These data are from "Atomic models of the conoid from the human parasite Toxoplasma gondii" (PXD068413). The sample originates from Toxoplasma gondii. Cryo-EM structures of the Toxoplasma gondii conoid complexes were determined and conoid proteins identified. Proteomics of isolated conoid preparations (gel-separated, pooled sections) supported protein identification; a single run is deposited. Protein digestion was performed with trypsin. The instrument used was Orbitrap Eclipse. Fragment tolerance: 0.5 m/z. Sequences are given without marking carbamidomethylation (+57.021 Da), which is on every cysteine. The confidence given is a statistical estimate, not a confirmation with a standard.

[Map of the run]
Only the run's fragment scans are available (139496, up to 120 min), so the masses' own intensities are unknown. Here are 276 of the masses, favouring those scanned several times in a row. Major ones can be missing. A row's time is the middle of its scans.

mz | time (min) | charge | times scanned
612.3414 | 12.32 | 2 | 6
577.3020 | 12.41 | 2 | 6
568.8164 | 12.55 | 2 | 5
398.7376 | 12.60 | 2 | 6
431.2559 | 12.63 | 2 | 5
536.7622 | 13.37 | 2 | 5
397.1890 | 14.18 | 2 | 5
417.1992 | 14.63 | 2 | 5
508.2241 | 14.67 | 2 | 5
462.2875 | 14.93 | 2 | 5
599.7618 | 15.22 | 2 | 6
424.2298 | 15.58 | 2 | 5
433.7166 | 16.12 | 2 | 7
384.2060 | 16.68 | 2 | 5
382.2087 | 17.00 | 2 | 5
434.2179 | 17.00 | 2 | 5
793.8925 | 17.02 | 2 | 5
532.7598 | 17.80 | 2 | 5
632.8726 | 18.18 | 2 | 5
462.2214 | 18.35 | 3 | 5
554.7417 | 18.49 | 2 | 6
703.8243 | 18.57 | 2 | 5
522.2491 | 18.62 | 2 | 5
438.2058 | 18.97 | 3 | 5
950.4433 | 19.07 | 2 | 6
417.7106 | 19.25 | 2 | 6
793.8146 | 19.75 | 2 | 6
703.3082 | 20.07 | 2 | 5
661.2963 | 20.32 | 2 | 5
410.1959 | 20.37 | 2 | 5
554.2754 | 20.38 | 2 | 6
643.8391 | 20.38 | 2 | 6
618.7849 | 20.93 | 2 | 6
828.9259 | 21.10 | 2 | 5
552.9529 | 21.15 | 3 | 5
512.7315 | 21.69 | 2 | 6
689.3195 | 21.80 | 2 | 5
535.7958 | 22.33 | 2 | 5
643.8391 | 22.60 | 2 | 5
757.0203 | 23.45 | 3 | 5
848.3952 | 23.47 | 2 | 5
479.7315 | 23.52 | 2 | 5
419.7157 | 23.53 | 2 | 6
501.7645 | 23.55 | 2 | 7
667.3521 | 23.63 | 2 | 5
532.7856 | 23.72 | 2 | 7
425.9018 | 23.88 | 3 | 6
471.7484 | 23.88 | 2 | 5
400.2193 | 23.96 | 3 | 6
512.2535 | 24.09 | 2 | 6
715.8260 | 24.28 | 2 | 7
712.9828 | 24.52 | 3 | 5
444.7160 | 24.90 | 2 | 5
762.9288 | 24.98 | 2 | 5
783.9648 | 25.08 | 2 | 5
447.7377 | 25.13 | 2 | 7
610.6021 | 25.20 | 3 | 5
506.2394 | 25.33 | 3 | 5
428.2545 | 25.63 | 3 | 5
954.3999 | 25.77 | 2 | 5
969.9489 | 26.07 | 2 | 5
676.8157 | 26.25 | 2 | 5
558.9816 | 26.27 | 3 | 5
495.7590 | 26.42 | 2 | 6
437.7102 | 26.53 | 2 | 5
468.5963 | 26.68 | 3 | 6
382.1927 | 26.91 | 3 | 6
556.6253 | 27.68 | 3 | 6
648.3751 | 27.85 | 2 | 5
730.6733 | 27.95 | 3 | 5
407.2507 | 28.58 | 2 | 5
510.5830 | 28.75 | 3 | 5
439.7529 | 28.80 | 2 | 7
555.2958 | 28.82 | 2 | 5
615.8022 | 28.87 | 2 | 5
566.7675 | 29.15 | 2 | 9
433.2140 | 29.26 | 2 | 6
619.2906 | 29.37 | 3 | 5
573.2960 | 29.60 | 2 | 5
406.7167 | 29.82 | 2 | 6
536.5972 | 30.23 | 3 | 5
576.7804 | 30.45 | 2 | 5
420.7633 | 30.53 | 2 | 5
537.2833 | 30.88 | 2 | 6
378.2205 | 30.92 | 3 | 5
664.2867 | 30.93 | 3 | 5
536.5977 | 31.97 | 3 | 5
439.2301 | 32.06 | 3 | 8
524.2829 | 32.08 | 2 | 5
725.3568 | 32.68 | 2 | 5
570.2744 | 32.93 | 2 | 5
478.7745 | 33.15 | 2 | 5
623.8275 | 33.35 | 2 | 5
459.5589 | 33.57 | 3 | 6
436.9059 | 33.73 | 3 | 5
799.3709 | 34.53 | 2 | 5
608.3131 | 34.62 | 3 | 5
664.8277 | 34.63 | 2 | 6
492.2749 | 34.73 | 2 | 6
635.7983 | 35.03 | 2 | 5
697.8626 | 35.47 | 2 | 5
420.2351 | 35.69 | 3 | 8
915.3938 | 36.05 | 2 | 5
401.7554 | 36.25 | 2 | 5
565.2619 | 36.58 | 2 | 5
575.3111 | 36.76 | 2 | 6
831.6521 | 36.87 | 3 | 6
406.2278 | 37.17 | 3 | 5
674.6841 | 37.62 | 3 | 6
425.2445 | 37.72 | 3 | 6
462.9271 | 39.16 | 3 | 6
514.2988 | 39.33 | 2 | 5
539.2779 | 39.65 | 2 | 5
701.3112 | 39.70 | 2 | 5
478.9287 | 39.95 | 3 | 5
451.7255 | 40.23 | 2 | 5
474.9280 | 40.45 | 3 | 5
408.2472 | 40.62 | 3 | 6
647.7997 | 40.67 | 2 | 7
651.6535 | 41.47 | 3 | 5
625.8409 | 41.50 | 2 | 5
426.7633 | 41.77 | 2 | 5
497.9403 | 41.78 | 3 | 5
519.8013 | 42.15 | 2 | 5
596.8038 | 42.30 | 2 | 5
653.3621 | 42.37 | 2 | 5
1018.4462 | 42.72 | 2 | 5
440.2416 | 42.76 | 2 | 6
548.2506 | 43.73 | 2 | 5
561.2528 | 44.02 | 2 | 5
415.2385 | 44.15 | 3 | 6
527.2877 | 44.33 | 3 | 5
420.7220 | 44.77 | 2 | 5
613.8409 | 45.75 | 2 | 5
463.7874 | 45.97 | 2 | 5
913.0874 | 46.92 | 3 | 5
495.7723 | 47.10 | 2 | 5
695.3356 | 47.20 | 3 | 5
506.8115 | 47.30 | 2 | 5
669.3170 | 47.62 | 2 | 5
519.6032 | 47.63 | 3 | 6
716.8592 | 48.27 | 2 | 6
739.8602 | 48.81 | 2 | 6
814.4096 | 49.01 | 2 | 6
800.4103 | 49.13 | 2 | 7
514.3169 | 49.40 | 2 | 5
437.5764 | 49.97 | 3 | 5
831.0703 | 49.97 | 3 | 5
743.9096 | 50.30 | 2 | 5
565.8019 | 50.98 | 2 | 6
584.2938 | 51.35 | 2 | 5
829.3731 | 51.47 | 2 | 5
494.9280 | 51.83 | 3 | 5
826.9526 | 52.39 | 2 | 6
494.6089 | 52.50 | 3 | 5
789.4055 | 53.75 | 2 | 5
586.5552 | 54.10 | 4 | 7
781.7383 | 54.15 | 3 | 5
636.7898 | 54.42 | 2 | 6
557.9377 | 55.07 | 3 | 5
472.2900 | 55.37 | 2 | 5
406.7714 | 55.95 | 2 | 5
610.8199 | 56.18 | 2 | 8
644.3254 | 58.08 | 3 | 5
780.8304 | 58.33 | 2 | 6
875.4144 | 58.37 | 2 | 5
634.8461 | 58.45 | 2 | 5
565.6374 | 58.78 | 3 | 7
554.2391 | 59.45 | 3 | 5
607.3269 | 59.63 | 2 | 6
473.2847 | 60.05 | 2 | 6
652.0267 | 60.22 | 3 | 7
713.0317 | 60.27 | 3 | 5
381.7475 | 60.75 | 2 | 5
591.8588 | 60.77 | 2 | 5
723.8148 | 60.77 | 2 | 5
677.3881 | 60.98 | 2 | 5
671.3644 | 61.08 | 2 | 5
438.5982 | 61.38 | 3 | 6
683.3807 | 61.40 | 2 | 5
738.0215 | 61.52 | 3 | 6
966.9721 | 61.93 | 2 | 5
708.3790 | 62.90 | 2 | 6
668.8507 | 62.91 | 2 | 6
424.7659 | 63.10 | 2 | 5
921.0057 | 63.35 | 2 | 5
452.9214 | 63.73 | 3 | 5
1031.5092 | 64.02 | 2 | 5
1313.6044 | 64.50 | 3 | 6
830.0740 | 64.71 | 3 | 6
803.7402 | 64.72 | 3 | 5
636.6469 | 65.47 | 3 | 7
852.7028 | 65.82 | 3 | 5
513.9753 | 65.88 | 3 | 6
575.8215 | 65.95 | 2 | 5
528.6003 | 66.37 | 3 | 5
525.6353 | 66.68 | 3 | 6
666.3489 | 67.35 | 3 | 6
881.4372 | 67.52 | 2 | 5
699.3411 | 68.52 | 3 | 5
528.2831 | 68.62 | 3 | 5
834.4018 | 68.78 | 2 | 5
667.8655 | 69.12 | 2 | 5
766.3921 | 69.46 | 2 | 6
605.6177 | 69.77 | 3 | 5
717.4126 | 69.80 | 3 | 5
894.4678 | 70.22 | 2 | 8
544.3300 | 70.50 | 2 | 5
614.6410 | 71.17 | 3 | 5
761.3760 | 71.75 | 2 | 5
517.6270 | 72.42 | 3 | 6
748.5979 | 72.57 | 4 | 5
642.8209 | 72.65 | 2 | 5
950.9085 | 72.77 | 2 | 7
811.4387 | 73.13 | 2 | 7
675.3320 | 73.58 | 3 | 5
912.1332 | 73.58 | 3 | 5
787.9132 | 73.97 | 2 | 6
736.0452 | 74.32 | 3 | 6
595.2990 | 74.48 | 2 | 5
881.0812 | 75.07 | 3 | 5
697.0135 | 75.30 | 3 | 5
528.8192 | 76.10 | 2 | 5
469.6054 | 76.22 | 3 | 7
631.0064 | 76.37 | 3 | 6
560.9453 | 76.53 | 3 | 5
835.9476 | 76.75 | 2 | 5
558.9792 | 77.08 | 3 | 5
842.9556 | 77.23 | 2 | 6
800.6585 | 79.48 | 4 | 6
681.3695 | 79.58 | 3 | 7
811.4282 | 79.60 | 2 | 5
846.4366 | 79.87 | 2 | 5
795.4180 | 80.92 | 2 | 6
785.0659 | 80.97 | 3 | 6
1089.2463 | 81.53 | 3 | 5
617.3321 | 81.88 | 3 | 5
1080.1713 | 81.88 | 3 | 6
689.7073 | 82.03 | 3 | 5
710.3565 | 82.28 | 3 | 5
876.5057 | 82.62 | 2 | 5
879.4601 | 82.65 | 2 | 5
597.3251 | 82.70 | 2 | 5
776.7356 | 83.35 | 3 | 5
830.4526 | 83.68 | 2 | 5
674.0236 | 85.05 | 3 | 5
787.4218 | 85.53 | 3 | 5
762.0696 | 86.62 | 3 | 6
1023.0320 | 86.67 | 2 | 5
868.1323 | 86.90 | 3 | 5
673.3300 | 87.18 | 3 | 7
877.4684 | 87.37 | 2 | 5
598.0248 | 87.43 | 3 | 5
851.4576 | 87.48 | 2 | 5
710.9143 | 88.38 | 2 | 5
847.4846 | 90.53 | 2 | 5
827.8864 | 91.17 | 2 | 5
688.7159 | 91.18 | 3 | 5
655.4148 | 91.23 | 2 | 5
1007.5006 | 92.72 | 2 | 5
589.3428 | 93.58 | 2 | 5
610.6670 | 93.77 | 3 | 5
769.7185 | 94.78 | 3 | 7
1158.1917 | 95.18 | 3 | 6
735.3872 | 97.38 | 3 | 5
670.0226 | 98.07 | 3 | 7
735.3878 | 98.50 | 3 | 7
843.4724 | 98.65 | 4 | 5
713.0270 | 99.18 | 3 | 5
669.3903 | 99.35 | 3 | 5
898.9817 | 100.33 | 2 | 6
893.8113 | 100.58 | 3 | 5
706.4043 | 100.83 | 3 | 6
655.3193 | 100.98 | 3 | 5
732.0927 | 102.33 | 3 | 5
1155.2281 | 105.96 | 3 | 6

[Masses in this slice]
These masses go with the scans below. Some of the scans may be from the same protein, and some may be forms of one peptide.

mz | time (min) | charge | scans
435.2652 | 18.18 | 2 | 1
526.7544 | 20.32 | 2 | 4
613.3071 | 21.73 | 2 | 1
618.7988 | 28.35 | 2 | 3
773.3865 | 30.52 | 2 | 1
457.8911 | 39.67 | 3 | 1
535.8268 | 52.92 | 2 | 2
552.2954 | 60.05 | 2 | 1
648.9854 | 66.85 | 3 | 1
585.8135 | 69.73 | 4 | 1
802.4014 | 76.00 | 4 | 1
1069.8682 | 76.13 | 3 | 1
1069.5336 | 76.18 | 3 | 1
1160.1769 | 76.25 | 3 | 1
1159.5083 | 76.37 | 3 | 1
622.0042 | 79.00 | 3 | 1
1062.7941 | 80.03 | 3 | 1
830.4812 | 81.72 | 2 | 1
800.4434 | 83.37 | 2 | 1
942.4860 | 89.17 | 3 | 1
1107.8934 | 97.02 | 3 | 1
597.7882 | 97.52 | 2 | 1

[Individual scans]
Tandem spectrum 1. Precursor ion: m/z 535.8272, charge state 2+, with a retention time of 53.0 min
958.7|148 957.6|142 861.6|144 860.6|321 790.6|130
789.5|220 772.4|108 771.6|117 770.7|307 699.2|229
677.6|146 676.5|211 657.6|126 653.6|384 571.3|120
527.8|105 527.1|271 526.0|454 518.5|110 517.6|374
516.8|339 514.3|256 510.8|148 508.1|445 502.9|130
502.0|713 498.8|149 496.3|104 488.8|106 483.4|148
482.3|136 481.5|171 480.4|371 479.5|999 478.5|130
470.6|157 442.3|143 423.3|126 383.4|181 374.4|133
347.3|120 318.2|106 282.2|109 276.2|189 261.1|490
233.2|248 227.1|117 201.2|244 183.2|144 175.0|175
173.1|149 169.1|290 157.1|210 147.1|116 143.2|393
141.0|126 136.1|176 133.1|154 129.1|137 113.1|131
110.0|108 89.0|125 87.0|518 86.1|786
Proposed peptides:
* IPALTVEVTK (very high)
Labelled peaks: y(1) at 147.1, a(2) at 183.2, b(3) at 282.2, y(3) at 347.3, b(5)-H2O at 478.5, y(9)++ at 479.5, b(5) at 496.3, y(6) at 676.5, y(7) at 789.5, y(7) iso1 at 790.6, y(8) at 860.6, y(8) iso1 at 861.6, y(9) at 957.6

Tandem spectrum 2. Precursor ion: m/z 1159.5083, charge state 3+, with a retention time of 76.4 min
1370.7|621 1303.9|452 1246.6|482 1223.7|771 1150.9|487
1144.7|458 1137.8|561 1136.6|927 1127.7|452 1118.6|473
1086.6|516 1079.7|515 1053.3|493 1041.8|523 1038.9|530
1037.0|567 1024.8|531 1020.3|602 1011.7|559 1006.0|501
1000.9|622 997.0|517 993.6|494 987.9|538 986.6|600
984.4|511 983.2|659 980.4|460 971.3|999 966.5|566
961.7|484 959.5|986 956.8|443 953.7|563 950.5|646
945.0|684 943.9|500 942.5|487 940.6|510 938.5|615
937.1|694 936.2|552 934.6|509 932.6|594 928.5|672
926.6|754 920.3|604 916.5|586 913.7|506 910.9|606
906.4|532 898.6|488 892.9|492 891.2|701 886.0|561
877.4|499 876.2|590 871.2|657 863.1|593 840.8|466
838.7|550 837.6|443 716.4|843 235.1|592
Proposed peptides:
* SGNDEAAAPASSLSTGGEEEVFFSGEESEATSQAK (low)
Labelled peaks: b(8) at 716.4, y(9) at 950.5, b(21)++ at 980.4, y(10) at 1079.7, b(23)++ at 1127.7, y(11) at 1136.6, y(12) at 1223.7, y(13) at 1370.7

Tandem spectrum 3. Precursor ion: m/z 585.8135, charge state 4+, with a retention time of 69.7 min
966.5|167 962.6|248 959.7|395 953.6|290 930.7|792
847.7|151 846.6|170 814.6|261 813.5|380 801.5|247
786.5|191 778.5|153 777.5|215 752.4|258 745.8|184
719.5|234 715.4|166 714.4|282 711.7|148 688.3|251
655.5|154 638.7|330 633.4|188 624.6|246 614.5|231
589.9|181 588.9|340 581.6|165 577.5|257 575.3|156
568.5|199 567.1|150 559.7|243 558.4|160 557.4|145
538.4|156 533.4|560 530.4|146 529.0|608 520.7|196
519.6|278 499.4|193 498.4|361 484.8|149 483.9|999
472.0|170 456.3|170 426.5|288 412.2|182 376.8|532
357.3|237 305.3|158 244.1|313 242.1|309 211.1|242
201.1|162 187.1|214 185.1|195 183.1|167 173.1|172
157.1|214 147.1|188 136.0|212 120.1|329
Proposed peptides:
* DLRDHDVDVVTLGQYLRPTK (very high)
Labelled peaks: Imm-Y at 136.0, y(1) at 147.1, a(2) at 201.1, b(2)-H2O at 211.1, a(3) at 357.3, b(6)++ at 376.8, b(8)++ at 483.9, b(9)++ at 533.4, y(9)++ at 538.4, precursor-H2O++++ at 581.6, y(10)++ at 588.9, y(5) at 614.5, b(11)++ at 633.4, y(11)++ at 638.7, y(12)++ at 688.3, b(6) at 752.4, y(6) at 777.5, y(8) at 962.6, b(8) at 966.5

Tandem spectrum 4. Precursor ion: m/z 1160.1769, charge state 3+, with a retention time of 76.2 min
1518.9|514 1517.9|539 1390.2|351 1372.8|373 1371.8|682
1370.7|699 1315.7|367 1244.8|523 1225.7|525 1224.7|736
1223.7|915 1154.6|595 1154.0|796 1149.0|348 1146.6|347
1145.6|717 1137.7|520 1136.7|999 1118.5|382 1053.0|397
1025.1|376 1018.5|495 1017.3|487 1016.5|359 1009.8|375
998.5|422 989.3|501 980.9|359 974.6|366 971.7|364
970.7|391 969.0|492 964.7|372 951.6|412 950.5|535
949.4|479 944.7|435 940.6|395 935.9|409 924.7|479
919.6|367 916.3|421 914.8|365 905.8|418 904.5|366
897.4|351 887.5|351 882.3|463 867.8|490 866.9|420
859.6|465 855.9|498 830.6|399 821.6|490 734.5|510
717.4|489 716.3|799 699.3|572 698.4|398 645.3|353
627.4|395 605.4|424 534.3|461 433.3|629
Proposed peptides:
* SGNDEAAAPASSLSTGGEEEVFFSGEESEATSQAK with an M+2 precursor (high)
Labelled peaks: y(4) at 433.3, y(5) at 534.3, y(6) at 605.4, b(7) at 645.3, b(8) at 716.3, b(8) iso1 at 717.4, y(7) at 734.5, y(8) at 821.6, y(9) at 950.5, y(9) iso1 at 951.6, b(21)++ at 980.9, y(11) at 1136.7, y(11) iso1 at 1137.7, y(12) at 1223.7, y(12) iso1 at 1224.7, y(13) at 1370.7, y(13) iso1 at 1371.8, y(14) at 1517.9, y(14) iso1 at 1518.9

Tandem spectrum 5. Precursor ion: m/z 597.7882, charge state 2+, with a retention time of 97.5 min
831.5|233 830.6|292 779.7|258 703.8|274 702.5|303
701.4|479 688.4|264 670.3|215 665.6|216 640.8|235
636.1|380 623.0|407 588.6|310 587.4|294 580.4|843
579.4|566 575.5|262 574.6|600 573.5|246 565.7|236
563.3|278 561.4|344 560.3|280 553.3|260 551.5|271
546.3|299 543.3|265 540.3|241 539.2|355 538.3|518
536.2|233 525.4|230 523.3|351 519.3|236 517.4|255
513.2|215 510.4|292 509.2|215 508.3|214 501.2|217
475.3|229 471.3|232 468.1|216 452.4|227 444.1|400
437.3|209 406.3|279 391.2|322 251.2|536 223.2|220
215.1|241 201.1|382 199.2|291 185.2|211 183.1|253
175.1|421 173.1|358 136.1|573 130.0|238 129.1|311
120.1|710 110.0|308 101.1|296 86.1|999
Proposed peptides: none found

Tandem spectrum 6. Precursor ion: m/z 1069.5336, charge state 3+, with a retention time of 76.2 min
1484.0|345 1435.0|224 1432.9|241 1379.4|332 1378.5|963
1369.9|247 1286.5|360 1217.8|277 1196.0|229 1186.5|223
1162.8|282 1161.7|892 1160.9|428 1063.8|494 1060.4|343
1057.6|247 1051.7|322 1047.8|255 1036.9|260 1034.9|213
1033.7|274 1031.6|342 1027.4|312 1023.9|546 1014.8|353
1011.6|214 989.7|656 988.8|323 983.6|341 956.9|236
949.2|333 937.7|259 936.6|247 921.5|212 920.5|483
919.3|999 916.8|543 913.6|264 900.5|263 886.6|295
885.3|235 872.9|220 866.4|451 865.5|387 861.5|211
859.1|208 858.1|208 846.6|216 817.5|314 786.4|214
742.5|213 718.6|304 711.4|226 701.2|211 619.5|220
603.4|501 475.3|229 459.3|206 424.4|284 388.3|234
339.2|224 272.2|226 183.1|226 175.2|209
Proposed peptides:
* AGLPLPSHLFQPEEEESGKEDVVDQSLQK (very high)
Labelled peaks: b(4) at 339.2, y(3) at 388.3, a(5) at 424.4, y(4) at 475.3, y(5) at 603.4, y(6) at 718.6, y(7) at 817.5, y(22)+++ at 858.1, b(9) at 886.6, y(24)+++ at 919.3, y(25)+++ at 956.9, y(18)++ or b(19)++ at 1023.9, y(9) at 1031.6, b(10) at 1033.7, b(10) iso1 at 1034.9, precursor-H2O+++ at 1063.8, y(20)++ or y(10) at 1160.9, b(11) at 1161.7, b(11) iso1 at 1162.8, b(22)-H2O++ at 1186.5, b(22)++ at 1196.0, y(21)++ at 1217.8, y(22)++ at 1286.5, b(13)-H2O or y(24)-NH3++ at 1369.9, y(24)++ at 1378.5, y(13) at 1432.9, y(25)++ at 1435.0

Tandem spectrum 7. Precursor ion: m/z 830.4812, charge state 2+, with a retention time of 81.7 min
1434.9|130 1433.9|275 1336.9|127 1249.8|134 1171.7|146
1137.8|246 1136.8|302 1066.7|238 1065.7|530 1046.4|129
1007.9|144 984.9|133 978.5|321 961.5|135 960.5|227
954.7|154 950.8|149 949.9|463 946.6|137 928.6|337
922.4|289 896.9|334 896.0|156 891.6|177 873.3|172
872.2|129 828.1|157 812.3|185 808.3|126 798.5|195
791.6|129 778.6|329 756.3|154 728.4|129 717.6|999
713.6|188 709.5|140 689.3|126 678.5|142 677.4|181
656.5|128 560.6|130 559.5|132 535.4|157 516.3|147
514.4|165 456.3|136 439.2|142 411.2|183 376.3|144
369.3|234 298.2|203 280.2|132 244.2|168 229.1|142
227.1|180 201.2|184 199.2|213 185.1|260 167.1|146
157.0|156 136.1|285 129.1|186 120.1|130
Proposed peptides:
* LLPSLASSLTAASLTSK (very high)
Labelled peaks: a(2) at 199.2, b(2) at 227.1, b(4) at 411.2, y(5) at 535.4, y(7) at 677.4, y(15)++ at 717.6, y(8) at 778.6, y(9) at 891.6, y(10)-H2O at 960.5, y(10)-H2O iso1 at 961.5, y(10) at 978.5, y(11) at 1065.7, y(11) iso1 at 1066.7, y(12) at 1136.8, y(12) iso1 at 1137.8, y(13) at 1249.8, y(14) at 1336.9, y(15) at 1433.9, y(15) iso1 at 1434.9

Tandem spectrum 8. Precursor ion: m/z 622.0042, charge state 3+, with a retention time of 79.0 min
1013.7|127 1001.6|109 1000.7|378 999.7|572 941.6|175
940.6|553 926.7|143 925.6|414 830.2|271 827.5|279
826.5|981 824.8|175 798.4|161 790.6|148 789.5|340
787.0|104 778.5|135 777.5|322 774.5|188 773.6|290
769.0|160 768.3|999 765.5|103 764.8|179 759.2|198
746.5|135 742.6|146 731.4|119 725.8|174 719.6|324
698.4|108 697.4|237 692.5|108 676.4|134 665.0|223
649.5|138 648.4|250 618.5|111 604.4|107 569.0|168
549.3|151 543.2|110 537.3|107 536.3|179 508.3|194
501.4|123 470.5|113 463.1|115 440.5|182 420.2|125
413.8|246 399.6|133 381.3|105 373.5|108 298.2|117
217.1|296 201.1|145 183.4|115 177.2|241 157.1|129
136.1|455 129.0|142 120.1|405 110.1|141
Proposed peptides:
* TDLPSLTHPLPFSVSPR (very high)
Labelled peaks: Imm-H at 110.1, Imm-F at 120.1, b(2) at 217.1, y(10)++ at 569.0, y(6) at 692.5, y(13)++ at 719.6, y(14)++ at 768.3, y(7) at 789.5, y(7) iso1 at 790.6, y(15)++ at 824.8, y(9) at 999.7, y(9) iso1 at 1000.7

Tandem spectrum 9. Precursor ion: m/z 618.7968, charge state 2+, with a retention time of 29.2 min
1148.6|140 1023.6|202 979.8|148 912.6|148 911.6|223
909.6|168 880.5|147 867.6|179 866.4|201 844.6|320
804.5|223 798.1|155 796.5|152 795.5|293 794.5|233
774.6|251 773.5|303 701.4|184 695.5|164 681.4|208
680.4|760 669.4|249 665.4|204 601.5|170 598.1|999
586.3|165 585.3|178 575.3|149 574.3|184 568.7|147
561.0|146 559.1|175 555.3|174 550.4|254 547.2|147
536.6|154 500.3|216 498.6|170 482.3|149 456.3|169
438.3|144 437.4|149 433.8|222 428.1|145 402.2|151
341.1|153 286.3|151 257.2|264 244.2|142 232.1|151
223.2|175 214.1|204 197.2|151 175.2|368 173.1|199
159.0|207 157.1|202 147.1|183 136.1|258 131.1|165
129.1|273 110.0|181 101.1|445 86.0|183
Proposed peptides:
* VNNDEDLYVR (very high)
Labelled peaks: Imm-Y at 136.1, y(1)-H2O at 157.1, y(1) at 175.2, b(2)-NH3 at 197.2, b(2) at 214.1, y(2)-NH3 at 257.2, y(3) at 437.4, y(4) at 550.4, b(5)-NH3 at 555.3, y(5) at 665.4, y(6) at 794.5, y(7) at 909.6, y(8) at 1023.6

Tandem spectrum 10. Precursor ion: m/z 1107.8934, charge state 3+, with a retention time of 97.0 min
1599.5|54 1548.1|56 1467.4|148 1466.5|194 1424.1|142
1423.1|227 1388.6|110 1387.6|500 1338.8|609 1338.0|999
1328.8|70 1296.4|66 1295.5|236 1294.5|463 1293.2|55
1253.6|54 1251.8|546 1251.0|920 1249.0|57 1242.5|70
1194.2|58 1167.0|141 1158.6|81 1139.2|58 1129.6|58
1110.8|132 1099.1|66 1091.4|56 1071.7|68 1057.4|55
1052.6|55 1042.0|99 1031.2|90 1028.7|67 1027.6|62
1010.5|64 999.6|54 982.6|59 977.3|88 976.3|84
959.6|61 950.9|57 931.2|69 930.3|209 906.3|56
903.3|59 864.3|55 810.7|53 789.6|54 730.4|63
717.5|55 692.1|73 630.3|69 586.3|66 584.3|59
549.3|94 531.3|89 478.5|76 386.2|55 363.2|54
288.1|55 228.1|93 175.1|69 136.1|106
Proposed peptides:
* GGLYSAVSSPALSASDFAEELSENEARPVVLR (high)
Labelled peaks: Imm-Y at 136.1, y(1) at 175.1, b(3) at 228.1, y(2) at 288.1, a(4) at 363.2, b(6)-H2O at 531.3, b(6) at 549.3, b(7)-H2O at 630.3, y(12)++ at 692.1, b(8)-H2O at 717.5, y(7) at 810.7, y(16)++ at 930.3, y(18)++ at 1031.2, y(21)++ at 1167.0, y(23)++ at 1251.0, y(24)++ at 1294.5, y(25)-H2O++ at 1328.8, y(25)++ at 1338.0, y(26)++ at 1387.6, y(27)++ at 1423.1, y(28)++ at 1466.5, y(29)++ at 1548.1

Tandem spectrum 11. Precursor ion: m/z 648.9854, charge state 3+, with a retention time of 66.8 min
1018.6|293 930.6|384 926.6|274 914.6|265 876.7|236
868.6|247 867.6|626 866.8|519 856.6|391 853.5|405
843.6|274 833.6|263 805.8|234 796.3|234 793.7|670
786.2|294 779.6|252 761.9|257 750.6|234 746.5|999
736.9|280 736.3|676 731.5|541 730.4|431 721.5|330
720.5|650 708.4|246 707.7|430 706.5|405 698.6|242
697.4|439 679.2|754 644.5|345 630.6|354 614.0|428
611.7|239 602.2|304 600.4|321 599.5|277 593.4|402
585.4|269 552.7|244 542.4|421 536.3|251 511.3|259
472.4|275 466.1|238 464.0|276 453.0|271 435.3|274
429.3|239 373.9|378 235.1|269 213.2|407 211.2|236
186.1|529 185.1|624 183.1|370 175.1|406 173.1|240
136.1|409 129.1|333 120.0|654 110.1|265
Proposed peptides:
* VLFDGGPGCQAIHAAEFR (very high)
Labelled peaks: Imm-H at 110.1, Imm-F at 120.0, y(1) at 175.1, a(2) at 185.1, b(2) at 213.2, y(5) at 593.4, b(12)-H2O++ at 599.5, y(10)++ at 602.2, y(11)++ at 630.6, y(12)++ at 679.2, y(13)++ at 707.7, y(6) at 730.4, y(14)++ at 736.3, y(15)++ at 793.7, y(7) at 843.6, y(16)++ at 866.8, y(8) at 914.6

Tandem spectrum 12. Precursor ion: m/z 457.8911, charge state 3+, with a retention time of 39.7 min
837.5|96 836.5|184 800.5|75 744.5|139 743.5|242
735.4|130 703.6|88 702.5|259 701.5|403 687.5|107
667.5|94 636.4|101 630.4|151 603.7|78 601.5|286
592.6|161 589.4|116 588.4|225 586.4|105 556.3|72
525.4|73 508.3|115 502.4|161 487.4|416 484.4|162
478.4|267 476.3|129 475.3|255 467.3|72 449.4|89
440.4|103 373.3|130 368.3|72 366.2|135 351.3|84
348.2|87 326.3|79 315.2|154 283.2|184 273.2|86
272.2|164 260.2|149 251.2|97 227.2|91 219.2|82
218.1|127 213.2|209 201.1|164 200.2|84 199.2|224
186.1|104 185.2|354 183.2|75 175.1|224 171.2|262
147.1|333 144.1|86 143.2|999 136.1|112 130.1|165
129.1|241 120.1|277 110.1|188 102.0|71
Proposed peptides:
* GLDLHTVCEEAK (very high)
Labelled peaks: Imm-H at 110.1, y(1)-H2O at 129.1, a(2) at 143.2, y(1) at 147.1, b(2) at 171.2, y(2)-NH3 at 201.1, y(2) at 218.1, y(6)++ at 368.3, y(8)++ at 487.4, y(10)++ at 601.5, y(5) at 636.4, y(6) at 735.4, y(7) at 836.5, y(7) iso1 at 837.5

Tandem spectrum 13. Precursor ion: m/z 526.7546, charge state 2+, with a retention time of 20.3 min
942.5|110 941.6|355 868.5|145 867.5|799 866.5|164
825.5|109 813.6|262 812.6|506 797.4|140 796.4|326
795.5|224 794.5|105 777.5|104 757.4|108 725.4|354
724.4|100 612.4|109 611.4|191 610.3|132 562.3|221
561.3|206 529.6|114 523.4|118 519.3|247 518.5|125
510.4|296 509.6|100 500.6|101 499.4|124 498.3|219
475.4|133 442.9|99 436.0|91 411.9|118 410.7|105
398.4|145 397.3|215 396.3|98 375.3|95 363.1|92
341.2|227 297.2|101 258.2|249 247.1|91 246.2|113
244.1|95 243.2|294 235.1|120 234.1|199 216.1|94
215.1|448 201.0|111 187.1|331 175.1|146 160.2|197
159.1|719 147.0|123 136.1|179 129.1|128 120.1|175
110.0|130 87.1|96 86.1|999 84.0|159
Proposed peptides:
* SVAAYADEAR (very high)
Labelled peaks: Imm-Y at 136.1, a(2) at 159.1, y(1) at 175.1, b(2) at 187.1, y(2) at 246.2, b(3) at 258.2, y(3) at 375.3, y(5) at 561.3, y(6) at 724.4, y(7) at 795.5, y(8) at 866.5

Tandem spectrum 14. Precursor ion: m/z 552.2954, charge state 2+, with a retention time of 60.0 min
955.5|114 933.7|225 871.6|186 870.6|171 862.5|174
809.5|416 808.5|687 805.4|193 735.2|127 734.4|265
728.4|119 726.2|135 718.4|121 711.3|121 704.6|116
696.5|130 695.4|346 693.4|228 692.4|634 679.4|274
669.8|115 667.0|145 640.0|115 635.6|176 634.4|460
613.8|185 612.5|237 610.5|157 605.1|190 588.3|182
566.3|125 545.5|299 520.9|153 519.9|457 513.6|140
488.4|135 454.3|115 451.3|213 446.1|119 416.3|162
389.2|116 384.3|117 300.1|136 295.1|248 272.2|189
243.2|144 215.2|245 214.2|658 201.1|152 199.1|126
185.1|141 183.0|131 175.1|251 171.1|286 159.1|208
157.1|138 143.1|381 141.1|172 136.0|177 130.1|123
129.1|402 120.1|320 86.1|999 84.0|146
Proposed peptides:
* GLAGLFEGSPR (very high)
Labelled peaks: Imm-L/I at 86.1, Imm-F at 120.1, a(2) at 143.1, y(1)-H2O at 157.1, b(2) at 171.1, y(1) at 175.1, a(3) at 214.2, y(2) at 272.2, y(4) at 416.3, y(5) at 545.5, y(6) at 692.4, y(6) iso1 at 693.4, y(7) at 805.4, y(8) at 862.5, y(9) at 933.7

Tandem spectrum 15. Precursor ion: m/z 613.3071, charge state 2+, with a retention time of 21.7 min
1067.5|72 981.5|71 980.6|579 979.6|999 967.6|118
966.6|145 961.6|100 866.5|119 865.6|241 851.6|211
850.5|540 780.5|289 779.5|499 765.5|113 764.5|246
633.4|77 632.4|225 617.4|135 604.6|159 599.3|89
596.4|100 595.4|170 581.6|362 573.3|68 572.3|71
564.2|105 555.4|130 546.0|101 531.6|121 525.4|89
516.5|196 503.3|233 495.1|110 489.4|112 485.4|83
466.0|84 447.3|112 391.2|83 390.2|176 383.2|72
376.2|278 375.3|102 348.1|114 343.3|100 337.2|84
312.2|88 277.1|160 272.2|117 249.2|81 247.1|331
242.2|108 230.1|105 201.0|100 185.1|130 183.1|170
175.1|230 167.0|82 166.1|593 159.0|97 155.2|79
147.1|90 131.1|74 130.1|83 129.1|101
Proposed peptides:
* GTTTTFQVNEK (high)
Labelled peaks: y(1)-H2O at 129.1, y(1) at 147.1, b(2) at 159.0, b(3)-H2O at 242.2, b(4)-H2O at 343.3, y(3) at 390.2, y(4) at 489.4, precursor-H2O++ at 604.6, y(5) at 617.4, y(6) at 764.5, y(6) iso1 at 765.5, y(7) at 865.6, y(7) iso1 at 866.5, y(8) at 966.6, y(9) at 1067.5

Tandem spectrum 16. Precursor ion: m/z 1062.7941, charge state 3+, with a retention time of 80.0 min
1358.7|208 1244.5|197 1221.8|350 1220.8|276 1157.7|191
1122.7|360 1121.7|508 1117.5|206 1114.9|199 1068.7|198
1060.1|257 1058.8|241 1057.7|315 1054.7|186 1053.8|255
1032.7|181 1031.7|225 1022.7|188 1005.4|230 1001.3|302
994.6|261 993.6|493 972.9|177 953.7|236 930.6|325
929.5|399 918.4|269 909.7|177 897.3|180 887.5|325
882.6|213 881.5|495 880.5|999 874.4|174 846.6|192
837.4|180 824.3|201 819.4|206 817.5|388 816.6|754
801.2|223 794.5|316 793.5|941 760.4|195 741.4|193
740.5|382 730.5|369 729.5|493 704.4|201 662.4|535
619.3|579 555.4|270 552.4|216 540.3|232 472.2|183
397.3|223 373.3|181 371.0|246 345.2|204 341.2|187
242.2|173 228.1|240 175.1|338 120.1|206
Proposed peptides:
* LSSADDDDADGDADDGSSSGIVQISPGVFM[+15.9949]AR (high)
Labelled peaks: Imm-F at 120.1, y(1) at 175.1, b(4)-H2O at 341.2, y(7)++ at 397.3, y(4) at 540.3, b(7) at 704.4, y(7) at 793.5, y(7) iso1 at 794.5, b(8) at 819.4, y(8) at 880.5, y(8) iso1 at 881.5, b(20)-H2O++ at 918.4, y(9) at 993.6, y(9) iso1 at 994.6, b(10) at 1005.4, y(10) at 1121.7, y(10) iso1 at 1122.7, y(11) at 1220.8

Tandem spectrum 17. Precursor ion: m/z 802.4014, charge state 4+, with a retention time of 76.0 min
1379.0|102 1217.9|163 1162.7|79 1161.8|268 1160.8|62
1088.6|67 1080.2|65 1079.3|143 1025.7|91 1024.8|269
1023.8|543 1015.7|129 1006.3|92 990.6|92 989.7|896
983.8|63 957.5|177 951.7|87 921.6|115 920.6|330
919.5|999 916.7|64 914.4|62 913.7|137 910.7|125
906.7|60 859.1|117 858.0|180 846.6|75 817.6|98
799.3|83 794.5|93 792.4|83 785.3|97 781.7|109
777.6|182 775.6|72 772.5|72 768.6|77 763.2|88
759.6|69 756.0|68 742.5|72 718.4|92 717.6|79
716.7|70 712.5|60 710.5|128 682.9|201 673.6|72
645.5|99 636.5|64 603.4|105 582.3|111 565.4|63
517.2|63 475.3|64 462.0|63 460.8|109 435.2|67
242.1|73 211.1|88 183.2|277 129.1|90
The same neutral mass as scan 6, in a different charge state and at about the same time. Recurring here: scan 6's b(11), y(4), y(5), y(6), y(7), y(21)++, y(22)+++ and y(24)+++.
Proposed peptides:
* AGLPLPSHLFQPEEEESGKEDVVDQSLQK (very high)
Labelled peaks: b(2) at 129.1, b(3) at 242.1, y(4) at 475.3, y(5) at 603.4, b(7) at 636.5, y(12)++ at 673.6, y(18)+++ at 682.9, y(6) at 718.4, y(14)-H2O++ at 772.5, y(14)++ at 781.7, y(7)-H2O at 799.3, y(7) at 817.6, y(22)+++ at 858.0, y(16)++ at 910.7, y(8) at 916.7, y(24)+++ at 919.5, y(18)++ or b(19)++ at 1023.8, b(20)++ at 1088.6, b(11) at 1161.8, b(11) iso1 at 1162.7, y(21)++ at 1217.9

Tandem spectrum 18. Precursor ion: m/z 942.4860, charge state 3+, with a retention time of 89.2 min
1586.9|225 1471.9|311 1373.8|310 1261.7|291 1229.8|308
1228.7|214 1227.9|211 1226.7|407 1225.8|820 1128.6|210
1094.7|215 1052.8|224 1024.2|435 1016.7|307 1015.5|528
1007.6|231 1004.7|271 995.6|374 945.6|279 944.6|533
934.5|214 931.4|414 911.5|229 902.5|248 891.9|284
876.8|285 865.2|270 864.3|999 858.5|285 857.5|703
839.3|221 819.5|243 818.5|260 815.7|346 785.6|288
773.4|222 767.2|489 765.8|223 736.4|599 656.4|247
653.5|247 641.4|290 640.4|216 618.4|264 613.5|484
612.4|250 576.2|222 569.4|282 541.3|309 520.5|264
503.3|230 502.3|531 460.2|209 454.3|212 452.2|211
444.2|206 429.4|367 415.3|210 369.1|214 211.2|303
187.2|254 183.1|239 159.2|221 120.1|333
Proposed peptides:
* ADDAPVAPFQSPPPPLPLASPQASGLER (high)
Labelled peaks: Imm-F at 120.1, a(2) at 159.2, b(2) at 187.2, y(8)++ at 429.4, b(5)-H2O at 452.2, b(6) at 569.4, a(7) at 612.4, y(12)++ at 613.5, b(7) at 640.4, y(15)++ at 767.2, y(16)++ at 815.7, y(8) at 857.5, y(8) iso1 at 858.5, y(17)++ at 864.3, y(9) at 944.6, y(9) iso1 at 945.6, b(10)-NH3 at 995.6, y(10) at 1015.5, y(11) at 1128.6, y(12) at 1225.8, y(12) iso1 at 1226.7, b(26)++ at 1261.7

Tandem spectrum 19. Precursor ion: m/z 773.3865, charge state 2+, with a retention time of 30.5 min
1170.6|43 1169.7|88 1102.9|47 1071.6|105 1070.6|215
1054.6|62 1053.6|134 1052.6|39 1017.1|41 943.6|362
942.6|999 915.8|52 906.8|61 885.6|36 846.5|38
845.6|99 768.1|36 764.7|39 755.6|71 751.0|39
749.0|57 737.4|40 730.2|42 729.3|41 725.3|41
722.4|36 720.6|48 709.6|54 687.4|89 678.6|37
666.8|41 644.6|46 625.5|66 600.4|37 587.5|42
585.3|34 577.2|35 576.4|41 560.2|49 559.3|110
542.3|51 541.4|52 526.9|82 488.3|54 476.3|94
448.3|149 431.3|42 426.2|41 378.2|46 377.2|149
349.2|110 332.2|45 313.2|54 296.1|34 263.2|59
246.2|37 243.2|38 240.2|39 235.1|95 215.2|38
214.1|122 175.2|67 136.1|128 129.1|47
Proposed peptides:
* GGVYVQPSAGAPSEAR (very high)
Labelled peaks: Imm-Y at 136.1, y(1) at 175.2, b(3) at 214.1, y(2) at 246.2, a(4) at 349.2, b(4) at 377.2, b(4) iso1 at 378.2, a(5) at 448.3, b(5) at 476.3, y(11)-H2O++ at 526.9, y(5)-H2O at 541.4, y(5) at 559.3, y(5) iso1 at 560.2, a(6) at 576.4, y(12)++ at 585.3, b(6)-NH3 at 587.5, y(7) at 687.4, y(9) at 845.6, y(9) iso1 at 846.5, y(10) at 942.6, y(10) iso1 at 943.6, y(11)-H2O at 1052.6, y(11)-NH3 at 1053.6, y(11)-NH3 iso1 at 1054.6, y(11) at 1070.6, y(11) iso1 at 1071.6, y(12) at 1169.7, y(12) iso1 at 1170.6

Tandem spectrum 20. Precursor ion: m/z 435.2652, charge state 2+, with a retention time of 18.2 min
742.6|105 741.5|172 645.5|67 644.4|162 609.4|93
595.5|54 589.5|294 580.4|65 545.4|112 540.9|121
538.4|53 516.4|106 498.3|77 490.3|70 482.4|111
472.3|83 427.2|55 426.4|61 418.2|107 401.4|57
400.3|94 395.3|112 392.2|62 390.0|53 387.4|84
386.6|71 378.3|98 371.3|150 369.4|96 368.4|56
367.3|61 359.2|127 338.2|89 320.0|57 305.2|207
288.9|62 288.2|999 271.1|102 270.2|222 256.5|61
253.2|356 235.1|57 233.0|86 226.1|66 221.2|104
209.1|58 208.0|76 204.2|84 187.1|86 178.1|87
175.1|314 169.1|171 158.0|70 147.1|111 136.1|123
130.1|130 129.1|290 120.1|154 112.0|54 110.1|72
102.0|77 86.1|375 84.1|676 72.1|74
Proposed peptides: no reliable match

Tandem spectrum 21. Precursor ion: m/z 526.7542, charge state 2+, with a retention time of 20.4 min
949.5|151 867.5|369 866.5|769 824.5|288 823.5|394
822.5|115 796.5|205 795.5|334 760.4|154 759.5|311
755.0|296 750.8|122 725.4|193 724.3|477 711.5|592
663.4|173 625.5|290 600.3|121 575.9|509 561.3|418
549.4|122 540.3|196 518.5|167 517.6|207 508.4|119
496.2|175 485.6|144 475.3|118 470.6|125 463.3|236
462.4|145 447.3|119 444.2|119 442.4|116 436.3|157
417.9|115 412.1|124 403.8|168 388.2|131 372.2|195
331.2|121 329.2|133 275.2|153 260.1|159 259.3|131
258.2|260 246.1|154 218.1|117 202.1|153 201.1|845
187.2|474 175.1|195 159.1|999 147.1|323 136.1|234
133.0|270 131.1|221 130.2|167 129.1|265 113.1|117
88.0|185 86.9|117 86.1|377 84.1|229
Same precursor as scan 13 and at about the same time. Shared peaks include scan 13's b(2), b(3), y(1), y(5), y(6), y(7) and y(8).
Proposed peptides:
* SVAAYADEAR (very high)
Labelled peaks: Imm-Y at 136.1, a(2) at 159.1, y(1) at 175.1, b(2) at 187.2, b(3) at 258.2, b(4) at 329.2, y(5) at 561.3, y(6) at 724.3, y(6) iso1 at 725.4, y(7) at 795.5, y(7) iso1 at 796.5, y(8) at 866.5, y(8) iso1 at 867.5

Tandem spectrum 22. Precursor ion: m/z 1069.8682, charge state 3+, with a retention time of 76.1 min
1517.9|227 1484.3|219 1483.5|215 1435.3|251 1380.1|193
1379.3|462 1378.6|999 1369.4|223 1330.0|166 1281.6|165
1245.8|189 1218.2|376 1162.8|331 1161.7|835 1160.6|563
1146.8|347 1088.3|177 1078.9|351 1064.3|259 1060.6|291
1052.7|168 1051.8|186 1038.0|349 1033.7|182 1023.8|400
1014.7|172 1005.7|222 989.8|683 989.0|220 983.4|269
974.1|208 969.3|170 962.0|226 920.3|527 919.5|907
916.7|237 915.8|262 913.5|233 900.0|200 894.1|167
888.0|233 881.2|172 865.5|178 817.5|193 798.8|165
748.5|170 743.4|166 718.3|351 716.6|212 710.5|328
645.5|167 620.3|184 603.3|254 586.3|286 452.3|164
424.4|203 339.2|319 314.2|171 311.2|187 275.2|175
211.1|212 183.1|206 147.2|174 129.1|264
Proposed peptides:
* AGLPLPSHLFQPEEEESGKEDVVDQSLQK with an M+1 precursor (high)
* AGLPLPSHLFQ[+0.9840]PEEEESGKEDVVDQSLQK (very low)
A deamidated peptide is hard to tell from a heavier isotope of the unmodified one.
Labelled peaks (first sequence): b(2) at 129.1, y(1) at 147.2, y(2) at 275.2, a(4) at 311.2, b(4) at 339.2, b(5) at 452.3, y(5)-NH3 at 586.3, y(5) at 603.3, y(6) at 718.3, y(7) at 817.5, b(16)++ at 888.0, y(24)+++ at 919.5, y(18)++ or b(19)++ at 1023.8, b(10) at 1033.7, y(10) at 1160.6, b(11) at 1161.7, b(11) iso1 at 1162.8, y(23)++ at 1330.0, y(24)++ at 1378.6, y(26)++ at 1483.5

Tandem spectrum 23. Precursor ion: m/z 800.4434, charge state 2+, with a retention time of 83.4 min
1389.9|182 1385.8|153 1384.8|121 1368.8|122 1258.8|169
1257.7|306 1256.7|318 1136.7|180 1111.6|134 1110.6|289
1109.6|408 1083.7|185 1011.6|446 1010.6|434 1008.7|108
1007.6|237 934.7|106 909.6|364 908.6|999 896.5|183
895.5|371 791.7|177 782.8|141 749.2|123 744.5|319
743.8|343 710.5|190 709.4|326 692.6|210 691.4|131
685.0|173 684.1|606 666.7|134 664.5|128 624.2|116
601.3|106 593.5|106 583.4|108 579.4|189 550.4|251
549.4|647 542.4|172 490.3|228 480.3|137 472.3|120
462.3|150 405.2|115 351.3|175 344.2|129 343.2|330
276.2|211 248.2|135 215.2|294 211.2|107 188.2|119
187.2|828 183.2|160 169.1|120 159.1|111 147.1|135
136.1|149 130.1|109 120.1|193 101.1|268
Proposed peptides:
* LPGPVEVPPLYGSFK (very high)
Labelled peaks: Imm-F at 120.1, Imm-Y at 136.1, y(1) at 147.1, a(2) at 183.2, b(2) at 211.2, y(2)-H2O at 276.2, y(5)-H2O at 583.4, b(6) at 593.5, y(5) at 601.3, b(7) at 692.6, y(14)++ at 743.8, precursor-H2O++ at 791.7, y(8) at 908.6, y(8) iso1 at 909.6, y(9) at 1007.6, y(9) iso1 at 1008.7, y(10) at 1136.7, y(13) at 1389.9

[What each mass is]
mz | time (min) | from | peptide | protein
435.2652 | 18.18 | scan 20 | unknown | -
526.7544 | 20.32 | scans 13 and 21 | SVAAYADEAR | Uncharacterized protein (S8GP32)
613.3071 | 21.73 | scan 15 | GTTTTFQVNEK | lipA
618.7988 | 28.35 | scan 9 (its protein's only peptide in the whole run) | VNNDEDLYVR | Ribosomal protein S9, putative (S8F943) (rests on one peptide)
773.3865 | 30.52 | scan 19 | GGVYVQPSAGAPSEAR | Tyrosine kinase-like (TKL) protein (A0A125YK18)
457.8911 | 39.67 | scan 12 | GLDLHTVCEEAK | lipA
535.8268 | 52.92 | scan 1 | IPALTVEVTK | Uncharacterized protein (S8GP32)
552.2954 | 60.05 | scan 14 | GLAGLFEGSPR | Tyrosine kinase-like (TKL) protein (A0A125YK18)
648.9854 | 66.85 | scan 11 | VLFDGGPGCQAIHAAEFR | Tyrosine kinase-like (TKL) protein (A0A125YK18)
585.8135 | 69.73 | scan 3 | DLRDHDVDVVTLGQYLRPTK | lipA
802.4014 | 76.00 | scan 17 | AGLPLPSHLFQPEEEESGKEDVVDQSLQK | Uncharacterized protein (S8GP32)
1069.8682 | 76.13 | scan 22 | AGLPLPSHLFQPEEEESGKEDVVDQSLQK with an M+1 precursor | Uncharacterized protein (S8GP32)
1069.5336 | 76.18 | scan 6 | AGLPLPSHLFQPEEEESGKEDVVDQSLQK | Uncharacterized protein (S8GP32)
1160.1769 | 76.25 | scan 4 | SGNDEAAAPASSLSTGGEEEVFFSGEESEATSQAK with an M+2 precursor | Tyrosine kinase-like (TKL) protein (A0A125YK18)
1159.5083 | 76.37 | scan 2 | SGNDEAAAPASSLSTGGEEEVFFSGEESEATSQAK (uncertain) | Tyrosine kinase-like (TKL) protein (A0A125YK18), if the peptide is right
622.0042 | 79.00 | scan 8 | TDLPSLTHPLPFSVSPR | Uncharacterized protein (S8GP32)
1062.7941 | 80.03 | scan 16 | LSSADDDDADGDADDGSSSGIVQISPGVFM[+15.9949]AR | Uncharacterized protein (S8GP32)
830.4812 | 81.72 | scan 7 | LLPSLASSLTAASLTSK | Tyrosine kinase-like (TKL) protein (A0A125YK18)
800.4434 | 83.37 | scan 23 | LPGPVEVPPLYGSFK | Transmembrane protein (A0A125YMF1)
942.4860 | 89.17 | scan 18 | ADDAPVAPFQSPPPPLPLASPQASGLER | Tyrosine kinase-like (TKL) protein (A0A125YK18)
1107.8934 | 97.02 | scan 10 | GGLYSAVSSPALSASDFAEELSENEARPVVLR | Tyrosine kinase-like (TKL) protein (A0A125YK18)
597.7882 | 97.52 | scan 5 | unknown | -

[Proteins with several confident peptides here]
- Scans 1, 6, 8, 13, 16, 17, 21 and 22: 5 peptides of Uncharacterized protein (TGME49_201270, S8GP32). These scans cover residues 389-405, 552-561, 585-613, 632-641 and 738-769 of its 964 residues.
- Scans 3, 12 and 15: 3 peptides of Lipoyl synthase, apicoplast (lipA, Q86G50). These scans cover residues 245-256, 436-455 and 531-541 of its 543 residues.
- Scans 4, 7, 10, 11, 14, 18 and 19: 7 peptides of Tyrosine kinase-like (TKL) protein (TGME49_301270, A0A125YK18). These scans cover residues 400-416, 1284-1299, 1452-1469, 1499-1526, 1588-1598, 1892-1923 and 3020-3054 of its 3569 residues. Scan 2 may belong here too.